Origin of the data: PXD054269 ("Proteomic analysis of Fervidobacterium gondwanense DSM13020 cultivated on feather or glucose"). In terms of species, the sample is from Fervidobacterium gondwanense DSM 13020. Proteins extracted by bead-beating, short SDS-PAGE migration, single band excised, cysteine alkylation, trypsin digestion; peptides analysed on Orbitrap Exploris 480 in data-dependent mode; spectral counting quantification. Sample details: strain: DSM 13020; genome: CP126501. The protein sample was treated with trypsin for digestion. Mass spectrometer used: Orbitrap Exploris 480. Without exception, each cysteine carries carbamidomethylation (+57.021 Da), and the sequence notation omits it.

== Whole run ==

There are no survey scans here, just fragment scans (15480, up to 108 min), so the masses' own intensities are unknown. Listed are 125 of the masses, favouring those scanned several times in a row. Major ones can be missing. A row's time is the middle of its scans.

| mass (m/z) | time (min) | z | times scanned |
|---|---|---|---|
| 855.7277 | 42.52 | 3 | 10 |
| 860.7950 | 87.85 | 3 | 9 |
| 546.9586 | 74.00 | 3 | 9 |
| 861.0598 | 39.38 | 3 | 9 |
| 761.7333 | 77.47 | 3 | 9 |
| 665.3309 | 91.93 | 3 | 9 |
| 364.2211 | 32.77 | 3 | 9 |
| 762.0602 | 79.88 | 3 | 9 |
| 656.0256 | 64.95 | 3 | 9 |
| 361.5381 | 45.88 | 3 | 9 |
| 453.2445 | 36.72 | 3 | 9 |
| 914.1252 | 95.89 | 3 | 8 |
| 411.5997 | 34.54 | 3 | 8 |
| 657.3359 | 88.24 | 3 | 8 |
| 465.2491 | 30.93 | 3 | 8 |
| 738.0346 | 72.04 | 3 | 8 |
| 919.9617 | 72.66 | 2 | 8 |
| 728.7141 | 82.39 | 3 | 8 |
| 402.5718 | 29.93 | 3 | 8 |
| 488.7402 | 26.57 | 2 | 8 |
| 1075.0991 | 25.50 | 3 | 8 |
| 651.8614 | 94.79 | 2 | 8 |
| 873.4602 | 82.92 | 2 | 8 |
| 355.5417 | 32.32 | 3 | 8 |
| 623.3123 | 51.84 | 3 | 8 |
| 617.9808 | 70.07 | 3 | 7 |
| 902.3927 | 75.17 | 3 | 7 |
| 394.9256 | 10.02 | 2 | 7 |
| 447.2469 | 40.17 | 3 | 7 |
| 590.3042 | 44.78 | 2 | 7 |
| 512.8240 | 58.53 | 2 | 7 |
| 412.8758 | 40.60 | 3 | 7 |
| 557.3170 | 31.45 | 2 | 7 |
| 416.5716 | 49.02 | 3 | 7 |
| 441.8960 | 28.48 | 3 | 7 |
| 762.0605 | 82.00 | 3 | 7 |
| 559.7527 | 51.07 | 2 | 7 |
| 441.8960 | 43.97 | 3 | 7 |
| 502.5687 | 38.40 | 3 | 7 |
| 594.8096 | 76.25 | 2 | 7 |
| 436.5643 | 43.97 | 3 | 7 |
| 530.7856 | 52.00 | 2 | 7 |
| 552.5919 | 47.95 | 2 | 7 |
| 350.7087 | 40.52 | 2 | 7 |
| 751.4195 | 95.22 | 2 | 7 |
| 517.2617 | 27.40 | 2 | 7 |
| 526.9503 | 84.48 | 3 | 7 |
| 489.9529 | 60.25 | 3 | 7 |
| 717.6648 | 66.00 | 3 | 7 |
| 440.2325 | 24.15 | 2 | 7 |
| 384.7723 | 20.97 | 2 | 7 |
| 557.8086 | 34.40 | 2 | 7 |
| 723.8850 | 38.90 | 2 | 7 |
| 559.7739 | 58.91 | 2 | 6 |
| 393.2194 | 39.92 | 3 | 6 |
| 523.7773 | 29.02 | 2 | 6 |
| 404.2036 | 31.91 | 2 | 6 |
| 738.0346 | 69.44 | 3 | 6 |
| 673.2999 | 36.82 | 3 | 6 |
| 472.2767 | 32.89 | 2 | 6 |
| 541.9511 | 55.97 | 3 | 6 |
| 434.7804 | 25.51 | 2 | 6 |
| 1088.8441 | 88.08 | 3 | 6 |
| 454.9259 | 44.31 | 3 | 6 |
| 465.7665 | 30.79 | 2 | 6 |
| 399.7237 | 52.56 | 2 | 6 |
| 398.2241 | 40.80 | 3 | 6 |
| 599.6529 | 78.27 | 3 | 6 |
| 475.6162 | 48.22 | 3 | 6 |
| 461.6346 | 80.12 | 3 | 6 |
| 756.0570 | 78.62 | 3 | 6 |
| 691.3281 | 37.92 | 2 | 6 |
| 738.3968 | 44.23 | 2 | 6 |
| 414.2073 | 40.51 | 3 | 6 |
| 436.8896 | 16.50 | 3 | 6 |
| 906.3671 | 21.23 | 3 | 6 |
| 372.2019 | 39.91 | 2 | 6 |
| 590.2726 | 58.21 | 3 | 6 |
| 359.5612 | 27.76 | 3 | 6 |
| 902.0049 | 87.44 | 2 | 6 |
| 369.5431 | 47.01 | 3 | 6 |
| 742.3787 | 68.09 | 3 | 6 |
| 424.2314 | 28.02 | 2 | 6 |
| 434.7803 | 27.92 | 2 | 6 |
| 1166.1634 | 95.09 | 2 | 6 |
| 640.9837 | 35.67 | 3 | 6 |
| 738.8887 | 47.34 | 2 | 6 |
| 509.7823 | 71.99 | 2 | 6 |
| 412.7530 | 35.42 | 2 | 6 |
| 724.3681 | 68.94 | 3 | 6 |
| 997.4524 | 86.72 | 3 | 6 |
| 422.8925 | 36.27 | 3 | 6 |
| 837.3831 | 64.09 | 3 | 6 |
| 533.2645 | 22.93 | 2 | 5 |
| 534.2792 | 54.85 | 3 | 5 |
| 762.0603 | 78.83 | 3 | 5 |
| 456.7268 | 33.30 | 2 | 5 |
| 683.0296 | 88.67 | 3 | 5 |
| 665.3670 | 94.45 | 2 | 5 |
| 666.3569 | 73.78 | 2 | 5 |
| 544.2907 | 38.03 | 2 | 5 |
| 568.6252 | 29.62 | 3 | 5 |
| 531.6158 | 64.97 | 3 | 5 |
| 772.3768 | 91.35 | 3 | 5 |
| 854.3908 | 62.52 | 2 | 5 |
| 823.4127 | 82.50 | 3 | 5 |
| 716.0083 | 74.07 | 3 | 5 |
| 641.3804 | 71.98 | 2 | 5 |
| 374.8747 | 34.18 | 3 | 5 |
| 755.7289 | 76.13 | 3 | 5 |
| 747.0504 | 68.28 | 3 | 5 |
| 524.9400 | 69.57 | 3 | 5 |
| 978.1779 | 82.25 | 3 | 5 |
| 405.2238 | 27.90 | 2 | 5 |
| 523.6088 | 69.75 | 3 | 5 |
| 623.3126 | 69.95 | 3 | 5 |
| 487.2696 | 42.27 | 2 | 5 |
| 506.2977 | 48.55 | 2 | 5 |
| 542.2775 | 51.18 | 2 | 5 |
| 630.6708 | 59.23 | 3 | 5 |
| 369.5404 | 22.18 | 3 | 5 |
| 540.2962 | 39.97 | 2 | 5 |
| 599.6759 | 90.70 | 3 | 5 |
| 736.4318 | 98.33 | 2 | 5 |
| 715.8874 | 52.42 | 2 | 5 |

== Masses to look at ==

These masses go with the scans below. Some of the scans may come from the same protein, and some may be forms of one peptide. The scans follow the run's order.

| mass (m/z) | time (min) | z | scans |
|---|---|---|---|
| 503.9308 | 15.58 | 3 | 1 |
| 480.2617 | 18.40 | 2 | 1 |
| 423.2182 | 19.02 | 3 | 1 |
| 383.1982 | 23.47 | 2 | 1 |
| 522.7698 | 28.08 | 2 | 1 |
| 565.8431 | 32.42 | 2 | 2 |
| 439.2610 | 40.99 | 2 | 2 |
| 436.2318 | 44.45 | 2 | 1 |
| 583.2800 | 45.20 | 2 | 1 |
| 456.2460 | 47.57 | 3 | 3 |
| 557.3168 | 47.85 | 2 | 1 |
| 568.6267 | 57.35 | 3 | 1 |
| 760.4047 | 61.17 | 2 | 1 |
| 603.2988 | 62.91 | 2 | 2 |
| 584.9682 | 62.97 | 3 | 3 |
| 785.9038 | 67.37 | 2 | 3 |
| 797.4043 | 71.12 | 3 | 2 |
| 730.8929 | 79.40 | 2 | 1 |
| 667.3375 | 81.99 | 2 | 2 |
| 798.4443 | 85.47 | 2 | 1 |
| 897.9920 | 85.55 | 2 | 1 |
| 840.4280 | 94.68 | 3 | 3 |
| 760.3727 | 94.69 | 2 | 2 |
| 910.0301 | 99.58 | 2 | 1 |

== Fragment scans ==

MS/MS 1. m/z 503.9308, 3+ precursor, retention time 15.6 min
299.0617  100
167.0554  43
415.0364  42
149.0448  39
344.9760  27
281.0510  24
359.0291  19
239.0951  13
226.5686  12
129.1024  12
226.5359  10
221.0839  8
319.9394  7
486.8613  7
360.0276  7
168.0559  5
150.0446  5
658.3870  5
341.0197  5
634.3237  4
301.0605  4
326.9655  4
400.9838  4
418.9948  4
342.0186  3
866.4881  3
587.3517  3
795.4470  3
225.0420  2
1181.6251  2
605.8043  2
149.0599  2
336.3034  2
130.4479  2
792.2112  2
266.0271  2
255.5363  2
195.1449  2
Ions assigned: y5 at 587.3517, y6 +A at 658.3870, y7 +H at 795.4470, y8 +A at 866.4881, y13++ at 634.3237
Ranked matches:
- GGKGGASEAHAELVAR, strong

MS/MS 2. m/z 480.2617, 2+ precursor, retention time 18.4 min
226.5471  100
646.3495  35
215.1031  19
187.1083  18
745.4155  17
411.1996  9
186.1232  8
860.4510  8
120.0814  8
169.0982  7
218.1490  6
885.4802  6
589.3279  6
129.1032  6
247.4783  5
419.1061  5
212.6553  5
Ions assigned: y2 +AK at 218.1490, y7 at 589.3279, y8 +G at 646.3495, y9 +V at 745.4155, y10 +D at 860.4510, b2 +VD at 215.1031, y1-H2O at 129.1032, a2 at 187.1083
Ranked matches:
- VDVGGGGTVAK, very strong

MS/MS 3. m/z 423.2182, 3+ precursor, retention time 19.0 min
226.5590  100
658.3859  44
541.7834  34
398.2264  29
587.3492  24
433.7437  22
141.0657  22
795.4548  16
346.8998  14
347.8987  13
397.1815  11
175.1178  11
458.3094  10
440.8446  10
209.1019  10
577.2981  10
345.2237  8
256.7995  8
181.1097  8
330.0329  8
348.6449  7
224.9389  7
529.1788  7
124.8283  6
Compared with scan 1, this peptide measures about 242.14 Da lighter. The peaks in common include scan 1's y5, y6 and y7.
Ions assigned: y1 +R at 175.1178, y3 +VA at 345.2237, y4 +L at 458.3094, y5 +E at 587.3492, y6 +A at 658.3859, y7 +H at 795.4548, y7++ at 398.2264, y8++ +A at 433.7437, y10++ +SE at 541.7834, y11++ +A at 577.2981, int AH-CO at 181.1097, int AH at 209.1019
Ranked matches:
- GGASEAHAELVAR, very strong

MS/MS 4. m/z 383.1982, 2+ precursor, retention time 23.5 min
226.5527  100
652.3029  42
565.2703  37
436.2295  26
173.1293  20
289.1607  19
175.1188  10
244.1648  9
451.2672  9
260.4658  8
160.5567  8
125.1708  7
Ions assigned: y1 +R at 175.1188, y3 +GG at 289.1607, y4 +F at 436.2295, y5 +E at 565.2703, y6 +S at 652.3029, a2 at 173.1293
Ranked matches:
- LSEFGGR, very strong

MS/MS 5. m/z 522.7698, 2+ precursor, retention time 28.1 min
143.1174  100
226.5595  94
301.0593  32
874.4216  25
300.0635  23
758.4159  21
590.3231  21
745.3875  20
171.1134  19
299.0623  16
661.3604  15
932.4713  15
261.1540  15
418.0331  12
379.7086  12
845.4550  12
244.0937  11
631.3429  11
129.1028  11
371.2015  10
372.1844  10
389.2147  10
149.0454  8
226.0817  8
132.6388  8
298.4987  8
Ions assigned: y2 +NK at 261.1540, y3 +Q at 389.2147, y5 +EL at 631.3429, y6 +N at 745.3875, y7 +E at 874.4216, b2 +GI at 171.1134, y1-H2O at 129.1028, y3-H2O at 371.2015, y3-NH3 at 372.1844, a2 at 143.1174
Ranked matches:
- GIENELQNK, very strong
Likely also present: LSSPATLNSR (2+, m/z 523.29): y5 at 590.3231, y6 at 661.3604, y7 at 758.4159, y8 at 845.4550

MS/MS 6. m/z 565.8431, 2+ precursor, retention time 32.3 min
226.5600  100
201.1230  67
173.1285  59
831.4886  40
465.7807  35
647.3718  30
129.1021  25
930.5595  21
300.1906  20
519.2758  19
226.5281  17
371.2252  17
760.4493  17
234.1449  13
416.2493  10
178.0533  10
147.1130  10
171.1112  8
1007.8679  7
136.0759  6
Ions assigned: y1 +K at 147.1130, y2 +S at 234.1449, y5 +GDI at 519.2758, y6 +K at 647.3718, y7 +I at 760.4493, y8 +A at 831.4886, y8++ at 416.2493, y9 +V at 930.5595, y9++ at 465.7807, b2 +SL at 201.1230, b3 +V at 300.1906, b4 +A at 371.2252, y1-H2O at 129.1021, a2 at 173.1285, int VA at 171.1112
Ranked matches:
- SLVAIKGDISK, very strong

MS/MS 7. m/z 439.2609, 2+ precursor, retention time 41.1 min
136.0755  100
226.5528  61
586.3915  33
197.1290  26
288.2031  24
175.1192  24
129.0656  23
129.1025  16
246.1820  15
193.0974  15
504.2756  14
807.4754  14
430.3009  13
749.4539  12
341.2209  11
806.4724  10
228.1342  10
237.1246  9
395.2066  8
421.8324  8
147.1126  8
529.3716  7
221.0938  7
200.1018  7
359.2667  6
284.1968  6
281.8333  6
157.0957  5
Ions assigned: y1 +K at 147.1126, y2 +V at 246.1820, y3 +L at 359.2667, y4 +A at 430.3009, y5 +V at 529.3716, y6 +G at 586.3915, y7 +Y at 749.4539, y8 +G at 806.4724, b2 +AG at 129.0656, y1-H2O at 129.1025, int GV at 157.0957, int GY-CO at 193.0974, int GY at 221.0938, int GVA at 228.1342, int VAL at 284.1968, int GVAL at 341.2209, Imm-Y at 136.0755
Ranked matches:
- AGYGVALVK, very strong

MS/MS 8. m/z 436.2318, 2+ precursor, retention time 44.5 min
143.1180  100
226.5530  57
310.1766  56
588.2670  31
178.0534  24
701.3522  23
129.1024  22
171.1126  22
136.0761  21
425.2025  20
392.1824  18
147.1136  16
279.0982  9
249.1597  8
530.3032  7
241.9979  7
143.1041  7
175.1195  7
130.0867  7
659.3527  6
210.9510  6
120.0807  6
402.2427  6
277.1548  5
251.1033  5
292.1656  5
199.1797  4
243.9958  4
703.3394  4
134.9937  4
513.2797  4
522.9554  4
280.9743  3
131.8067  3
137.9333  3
Ions assigned: y1 +K at 147.1136, y2 +Y at 310.1766, y3 +D at 425.2025, y4 +Y at 588.2670, y5 +I at 701.3522, b2 +GL at 171.1126, y1-H2O at 129.1024, y1-NH3 at 130.0867, y2-H2O at 292.1656, a2 at 143.1180, int IY-CO at 249.1597, int YD-CO at 251.1033, int IY at 277.1548, int YD at 279.0982, int IYD at 392.1824, Imm-Y at 136.0761
Ranked matches:
- GLIYDYK, strong

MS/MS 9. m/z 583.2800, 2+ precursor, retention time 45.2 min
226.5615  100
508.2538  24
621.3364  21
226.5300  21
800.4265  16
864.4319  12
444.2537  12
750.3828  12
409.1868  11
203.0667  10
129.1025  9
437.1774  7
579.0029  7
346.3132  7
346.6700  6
Ions assigned: y3 +M[+15.9949]SR at 409.1868, y4 +V at 508.2538, y5 +L at 621.3364, y6 +E at 750.3828, y7 +N at 864.4319, b2 +SD at 203.0667, y4-CH4SO at 444.2537, y7-CH4SO at 800.4265
Ranked matches:
- SDVNELVM[+15.9949]SR, very strong

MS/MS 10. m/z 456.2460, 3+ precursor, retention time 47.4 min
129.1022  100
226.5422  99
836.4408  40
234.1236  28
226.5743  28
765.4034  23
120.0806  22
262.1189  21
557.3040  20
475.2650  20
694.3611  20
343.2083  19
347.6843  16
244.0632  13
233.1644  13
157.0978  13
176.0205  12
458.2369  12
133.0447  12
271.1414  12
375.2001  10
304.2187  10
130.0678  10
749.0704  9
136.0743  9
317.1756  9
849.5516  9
Ions assigned: y3 +APR at 343.2083, y4 +D at 458.2369, y5 +V at 557.3040, y6 +H at 694.3611, y6++ at 347.6843, y7 +A at 765.4034, y8 +A at 836.4408, y9++ +I at 475.2650, b2 +GV at 157.0978, b3 +N at 271.1414, a2 at 129.1022, int NF-CO at 234.1236, int NF at 262.1189, Imm-F at 120.0806
Ranked matches:
- GVNFIAAHVDAPR, very strong

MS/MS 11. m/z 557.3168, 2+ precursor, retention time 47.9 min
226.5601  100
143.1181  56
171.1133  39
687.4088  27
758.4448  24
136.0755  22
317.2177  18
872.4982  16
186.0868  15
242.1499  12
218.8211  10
Ions assigned: y3 +GLK at 317.2177, y7 at 687.4088, y8 +A at 758.4448, y9 +N at 872.4982, b2 +GL at 171.1133, b3 +A at 242.1499, a2 at 143.1181, int AN at 186.0868
Ranked matches:
- GLANAGAIEGLK, strong

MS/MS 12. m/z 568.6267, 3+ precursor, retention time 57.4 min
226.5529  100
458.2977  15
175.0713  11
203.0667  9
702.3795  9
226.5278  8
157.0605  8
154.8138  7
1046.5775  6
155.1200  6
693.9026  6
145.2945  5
Ions assigned: y4 at 458.2977, y9 at 1046.5775, b2 +SD at 203.0667, a2 at 175.0713
Ranked matches:
- SDVNELVMSRDPLTK, weak

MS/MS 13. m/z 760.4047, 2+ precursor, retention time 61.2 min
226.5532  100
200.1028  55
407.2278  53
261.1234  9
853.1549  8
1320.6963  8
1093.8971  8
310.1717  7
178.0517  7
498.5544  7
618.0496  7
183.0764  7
Ions assigned: y2 +YK at 310.1717, y3 +P at 407.2278, y12 at 1320.6963, b2 +AQ at 200.1028, b2-NH3 at 183.0764, int PY at 261.1234
Ranked matches:
- AQIETLADTAVPYK, weak

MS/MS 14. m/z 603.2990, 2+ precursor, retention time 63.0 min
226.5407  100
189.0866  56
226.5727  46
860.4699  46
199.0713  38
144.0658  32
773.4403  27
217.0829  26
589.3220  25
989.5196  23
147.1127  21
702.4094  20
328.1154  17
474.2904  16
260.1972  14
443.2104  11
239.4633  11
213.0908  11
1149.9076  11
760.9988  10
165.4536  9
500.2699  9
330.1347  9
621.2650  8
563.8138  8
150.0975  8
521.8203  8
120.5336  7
Ions assigned: y1 +K at 147.1127, y2 +I at 260.1972, y4 +DV at 474.2904, y5 +D at 589.3220, y6 +L at 702.4094, y7 +A at 773.4403, y8 +S at 860.4699, y9 +E at 989.5196, b2 +DT at 217.0829, b2-H2O at 199.0713, b3-H2O at 328.1154, a2 at 189.0866
Ranked matches:
- DTESALDDVIK, very strong

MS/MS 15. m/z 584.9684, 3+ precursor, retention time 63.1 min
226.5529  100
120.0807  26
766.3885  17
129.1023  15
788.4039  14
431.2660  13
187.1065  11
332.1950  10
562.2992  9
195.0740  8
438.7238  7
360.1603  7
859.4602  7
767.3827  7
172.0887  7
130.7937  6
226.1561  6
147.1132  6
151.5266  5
Ions assigned: y1 +K at 147.1132, y3 +NA at 332.1950, y4 +V at 431.2660, y5 +M at 562.2992, y7 +GF at 766.3885, b7 at 788.4039, b8 +A at 859.4602, y1-H2O at 129.1023, b2-NH3 at 195.0740, Imm-F at 120.0807
Ranked matches:
- NPKPFFGAQGFMVNAK, strong

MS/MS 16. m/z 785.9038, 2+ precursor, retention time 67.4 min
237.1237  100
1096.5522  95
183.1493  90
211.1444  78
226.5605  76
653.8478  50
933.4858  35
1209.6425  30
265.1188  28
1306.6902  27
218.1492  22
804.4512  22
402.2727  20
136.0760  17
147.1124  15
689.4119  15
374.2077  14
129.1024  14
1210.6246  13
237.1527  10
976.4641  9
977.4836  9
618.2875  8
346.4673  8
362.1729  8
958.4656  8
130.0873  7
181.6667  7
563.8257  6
Ions assigned: y1 +K at 147.1124, y2 +A at 218.1492, y4 +AL at 402.2727, y7 +SSI at 689.4119, y8 +D at 804.4512, y9 +E at 933.4858, y10 +Y at 1096.5522, y11 +L at 1209.6425, y12 +P at 1306.6902, y12++ at 653.8478, b2 +TY at 265.1188, b3 +P at 362.1729, y1-H2O at 129.1024, y1-NH3 at 130.0873, a2 at 237.1237, int PL-CO at 183.1493, int PL at 211.1444, int YPL at 374.2077, Imm-Y at 136.0760
Ranked matches:
- TYPLYEDSSIALAK, very strong

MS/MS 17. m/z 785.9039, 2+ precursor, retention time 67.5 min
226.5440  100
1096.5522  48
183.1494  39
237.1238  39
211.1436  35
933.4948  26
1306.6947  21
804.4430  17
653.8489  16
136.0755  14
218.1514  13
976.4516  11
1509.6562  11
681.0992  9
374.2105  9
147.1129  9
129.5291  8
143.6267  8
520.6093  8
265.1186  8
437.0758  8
Same precursor as scan 16 and at about the same time. Shared peaks include that scan's b2, y1, y2, y8, y9, y10, y12 and y12++.
Ions assigned: y1 +K at 147.1129, y2 +A at 218.1514, y8 at 804.4430, y9 +E at 933.4948, y10 +Y at 1096.5522, y12 +PL at 1306.6947, y12++ at 653.8489, b2 +TY at 265.1186, a2 at 237.1238, int PL-CO at 183.1494, int PL at 211.1436, int YPL at 374.2105, Imm-Y at 136.0755
Ranked matches:
- TYPLYEDSSIALAK, strong

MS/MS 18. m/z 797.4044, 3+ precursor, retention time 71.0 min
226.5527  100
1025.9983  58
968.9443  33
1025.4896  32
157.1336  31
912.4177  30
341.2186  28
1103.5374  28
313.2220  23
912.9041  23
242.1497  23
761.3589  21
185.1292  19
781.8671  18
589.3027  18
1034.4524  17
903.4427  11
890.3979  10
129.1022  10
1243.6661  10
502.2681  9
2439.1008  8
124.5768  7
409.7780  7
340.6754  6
Ions assigned: y5 at 502.2681, y6 +S at 589.3027, y8 +GD at 761.3589, y9 +E at 890.3979, y11 +GS at 1034.4524, y17++ at 912.4177, y18++ +L at 968.9443, y19++ +I at 1025.4896, y21++ +GV at 1103.5374, b2 +AL at 185.1292, b3 +G at 242.1497, b4 +V at 341.2186, b11 at 1243.6661, a2 at 157.1336, a4 at 313.2220, y19++ iso1 at 1025.9983
Ranked matches:
- ALGVILFDREEIGSEGDSGAQAR, very strong

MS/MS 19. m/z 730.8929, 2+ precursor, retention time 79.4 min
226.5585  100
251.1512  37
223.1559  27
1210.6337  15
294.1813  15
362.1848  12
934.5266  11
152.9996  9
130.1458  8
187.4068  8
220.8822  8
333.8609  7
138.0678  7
Ions assigned: y2 +FK at 294.1813, y8 at 934.5266, y10 +EF at 1210.6337, b2 +HL at 251.1512, b3-H2O at 362.1848, a2 at 223.1559
Ranked matches:
- HLEFPITTLDFK, strong

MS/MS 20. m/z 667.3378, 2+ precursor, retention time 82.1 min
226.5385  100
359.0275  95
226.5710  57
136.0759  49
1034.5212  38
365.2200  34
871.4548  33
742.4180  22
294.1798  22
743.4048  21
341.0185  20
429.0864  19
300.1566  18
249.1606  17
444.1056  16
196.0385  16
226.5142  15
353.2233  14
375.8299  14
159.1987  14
Ions assigned: y2 +FK at 294.1798, y3 +A at 365.2200, y6 +TYL at 742.4180, y7 +E at 871.4548, y8 +Y at 1034.5212, b3 +ADL at 300.1566, Imm-Y at 136.0759
Ranked matches:
- ADLYETYLAFK, very strong

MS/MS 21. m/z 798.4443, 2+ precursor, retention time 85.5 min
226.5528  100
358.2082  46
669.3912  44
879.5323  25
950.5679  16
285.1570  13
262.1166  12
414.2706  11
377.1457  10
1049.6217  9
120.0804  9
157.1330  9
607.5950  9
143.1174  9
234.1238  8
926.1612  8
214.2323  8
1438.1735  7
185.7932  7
Ions assigned: y4 at 358.2082, y7 +PTL at 669.3912, y9 +PI at 879.5323, y10 +A at 950.5679, y11 +V at 1049.6217, b3 +GIN at 285.1570, a2 at 143.1174, int NF-CO at 234.1238, int NF at 262.1166, int NFD at 377.1457, Imm-F at 120.0804
Ranked matches:
- GINFDVAPIPTLPGGK, strong

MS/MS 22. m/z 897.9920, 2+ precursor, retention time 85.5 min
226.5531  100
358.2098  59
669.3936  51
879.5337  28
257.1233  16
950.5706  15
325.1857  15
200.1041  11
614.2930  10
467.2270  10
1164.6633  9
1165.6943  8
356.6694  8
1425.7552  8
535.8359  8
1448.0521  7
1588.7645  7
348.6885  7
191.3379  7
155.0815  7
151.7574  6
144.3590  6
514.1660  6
Relative to scan 21, the neutral mass is about 199.10 Da heavier. The peaks in common include that scan's y4, y7, y9 and y10.
Ions assigned: y4 at 358.2098, y7 +PTL at 669.3936, y9 +PI at 879.5337, y10 +A at 950.5706, y12 +DV at 1164.6633, b2 +QA at 200.1041, b3 +G at 257.1233, b5-NH3 at 467.2270, b6-NH3 at 614.2930, int PG at 155.0815, int LPGG at 325.1857
Ranked matches:
- QAGINFDVAPIPTLPGGK, strong

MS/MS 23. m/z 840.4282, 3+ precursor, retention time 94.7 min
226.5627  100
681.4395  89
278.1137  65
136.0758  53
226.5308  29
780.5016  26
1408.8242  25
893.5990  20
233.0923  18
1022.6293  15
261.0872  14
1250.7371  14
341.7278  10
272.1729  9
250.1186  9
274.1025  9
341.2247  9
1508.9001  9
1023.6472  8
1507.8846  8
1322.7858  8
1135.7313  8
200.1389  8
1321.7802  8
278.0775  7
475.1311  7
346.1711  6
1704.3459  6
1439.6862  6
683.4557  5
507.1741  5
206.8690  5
Ions assigned: y2 +PR at 272.1729, y6 at 681.4395, y6++ at 341.2247, y7 +V at 780.5016, y8 +L at 893.5990, y9 +E at 1022.6293, y10 +L at 1135.7313, y11 +D at 1250.7371, y12 +A at 1321.7802, y13 +S at 1408.8242, y14 +V at 1507.8846, b2 +YN at 278.1137, b2-NH3 at 261.0872, a2 at 250.1186, int SAD at 274.1025, int DDED at 475.1311, int DEDF at 507.1741, Imm-Y at 136.0758, y12 iso1 at 1322.7858, y14 iso1 at 1508.9001
Ranked matches:
- YNIDDEDFVSADLELVPALKPR, very strong

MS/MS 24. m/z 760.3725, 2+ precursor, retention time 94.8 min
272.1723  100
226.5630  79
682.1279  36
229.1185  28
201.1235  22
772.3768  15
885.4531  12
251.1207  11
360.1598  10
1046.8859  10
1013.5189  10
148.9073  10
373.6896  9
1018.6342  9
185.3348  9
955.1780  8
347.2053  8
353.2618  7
Ions assigned: y2 +PR at 272.1723, y6 at 772.3768, y7 +I at 885.4531, y8 +Q at 1013.5189, b2 +DI at 229.1185, b3 +M at 360.1598, a2 at 201.1235
Ranked matches:
- DIMFQIWQADPR, very strong

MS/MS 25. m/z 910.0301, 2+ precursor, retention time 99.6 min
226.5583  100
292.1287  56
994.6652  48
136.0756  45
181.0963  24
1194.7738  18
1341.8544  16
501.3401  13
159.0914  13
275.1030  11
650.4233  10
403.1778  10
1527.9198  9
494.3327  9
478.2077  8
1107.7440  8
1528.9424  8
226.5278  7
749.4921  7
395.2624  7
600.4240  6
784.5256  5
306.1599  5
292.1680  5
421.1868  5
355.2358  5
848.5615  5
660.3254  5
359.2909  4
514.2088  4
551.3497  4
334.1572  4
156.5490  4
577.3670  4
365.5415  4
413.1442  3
Ions assigned: y5 at 501.3401, y8 +ALV at 784.5256, y10 +PL at 994.6652, y11 +L at 1107.7440, y12 +S at 1194.7738, y13 +F at 1341.8544, y14 +W at 1527.9198, b2 +YQ at 292.1287, b3 +W at 478.2077, b2-NH3 at 275.1030, int WF-CO at 306.1599, int WF at 334.1572, int VGVV at 355.2358, int LPLA at 395.2624, int WFS-H2O at 403.1778, int WFS at 421.1868, int PLALV at 494.3327, Imm-Y at 136.0756, Imm-W at 159.0914
Ranked matches:
- YQWFSLPLALVGVVVK, strong

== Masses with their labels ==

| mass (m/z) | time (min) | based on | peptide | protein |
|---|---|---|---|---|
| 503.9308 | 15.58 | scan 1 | GGKGGASEAHAELVAR | M18 family aminopeptidase (A0A1M7SBR1) |
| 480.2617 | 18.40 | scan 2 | VDVGGGGTVAK | M18 family aminopeptidase (A0A1M7SBR1) |
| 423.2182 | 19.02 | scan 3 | GGASEAHAELVAR | M18 family aminopeptidase (A0A1M7SBR1) |
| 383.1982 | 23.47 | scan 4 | LSEFGGR | Uncharacterized protein (A0A1M7S0B1) |
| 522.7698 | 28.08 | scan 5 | GIENELQNK | Uncharacterized protein (A0A1M7S0B1) |
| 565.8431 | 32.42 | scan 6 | SLVAIKGDISK | M18 family aminopeptidase (A0A1M7SBR1) |
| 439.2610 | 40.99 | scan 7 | AGYGVALVK | M18 family aminopeptidase (A0A1M7SBR1) |
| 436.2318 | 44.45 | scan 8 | GLIYDYK | Carbohydrate ABC transporter substrate-binding protein, CUT1 family (A0A1M7TCI3) |
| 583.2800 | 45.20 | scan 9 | SDVNELVM[+15.9949]SR | Carbohydrate ABC transporter substrate-binding protein, CUT1 family (A0A1M7TCI3) |
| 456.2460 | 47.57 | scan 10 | GVNFIAAHVDAPR | M18 family aminopeptidase (A0A1M7SBR1) |
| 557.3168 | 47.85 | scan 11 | GLANAGAIEGLK | Carbohydrate ABC transporter substrate-binding protein, CUT1 family (A0A1M7TCI3) |
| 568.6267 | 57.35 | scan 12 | SDVNELVMSRDPLTK (uncertain) | Carbohydrate ABC transporter substrate-binding protein, CUT1 family (A0A1M7TCI3), if the peptide is right |
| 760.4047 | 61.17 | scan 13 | AQIETLADTAVPYK (uncertain) | Uncharacterized protein (A0A1M7S0B1), if the peptide is right |
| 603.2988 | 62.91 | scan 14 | DTESALDDVIK | M18 family aminopeptidase (A0A1M7SBR1) |
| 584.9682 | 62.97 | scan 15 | NPKPFFGAQGFMVNAK | Carbohydrate ABC transporter substrate-binding protein, CUT1 family (A0A1M7TCI3) |
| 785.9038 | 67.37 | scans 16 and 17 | TYPLYEDSSIALAK | M18 family aminopeptidase (A0A1M7SBR1) |
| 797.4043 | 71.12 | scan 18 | ALGVILFDREEIGSEGDSGAQAR | M18 family aminopeptidase (A0A1M7SBR1) |
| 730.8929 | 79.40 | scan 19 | HLEFPITTLDFK | Uncharacterized protein (A0A1M7S0B1) |
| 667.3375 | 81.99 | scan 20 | ADLYETYLAFK | M18 family aminopeptidase (A0A1M7SBR1) |
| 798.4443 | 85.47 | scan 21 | GINFDVAPIPTLPGGK | Carbohydrate ABC transporter substrate-binding protein, CUT1 family (A0A1M7TCI3) |
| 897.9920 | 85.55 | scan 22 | QAGINFDVAPIPTLPGGK | Carbohydrate ABC transporter substrate-binding protein, CUT1 family (A0A1M7TCI3) |
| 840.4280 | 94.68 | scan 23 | YNIDDEDFVSADLELVPALKPR | M18 family aminopeptidase (A0A1M7SBR1) |
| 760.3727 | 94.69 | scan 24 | DIMFQIWQADPR | Carbohydrate ABC transporter substrate-binding protein, CUT1 family (A0A1M7TCI3) |
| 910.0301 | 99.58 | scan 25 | YQWFSLPLALVGVVVK | M18 family aminopeptidase (A0A1M7SBR1) |

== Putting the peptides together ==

- Scans 1, 2, 3, 6, 7, 10, 14, 16, 17, 18, 20, 23 and 25: 12 peptides of M18 family aminopeptidase (SAMN02745226_00686, A0A1M7SBR1). These scans cover residues 70-93, 98-111, 121-136, 209-230, 266-288, 305-315, 344-352, 357-372, 392-402 and 431-441 of its 447 residues.
- Scans 4, 5 and 19: 3 peptides of Uncharacterized protein (SAMN02745226_00394, A0A1M7S0B1). These scans cover residues 39-50 and 92-107 of its 830 residues. Scan 13 may belong here too.
- Scans 8, 9, 11, 15, 21, 22 and 24: 7 peptides of Carbohydrate ABC transporter substrate-binding protein, CUT1 family (SAMN02745226_01831, A0A1M7TCI3). These scans cover residues 165-171, 202-213, 257-290, 309-320 and 325-334 of its 395 residues. Scan 12 may belong here too.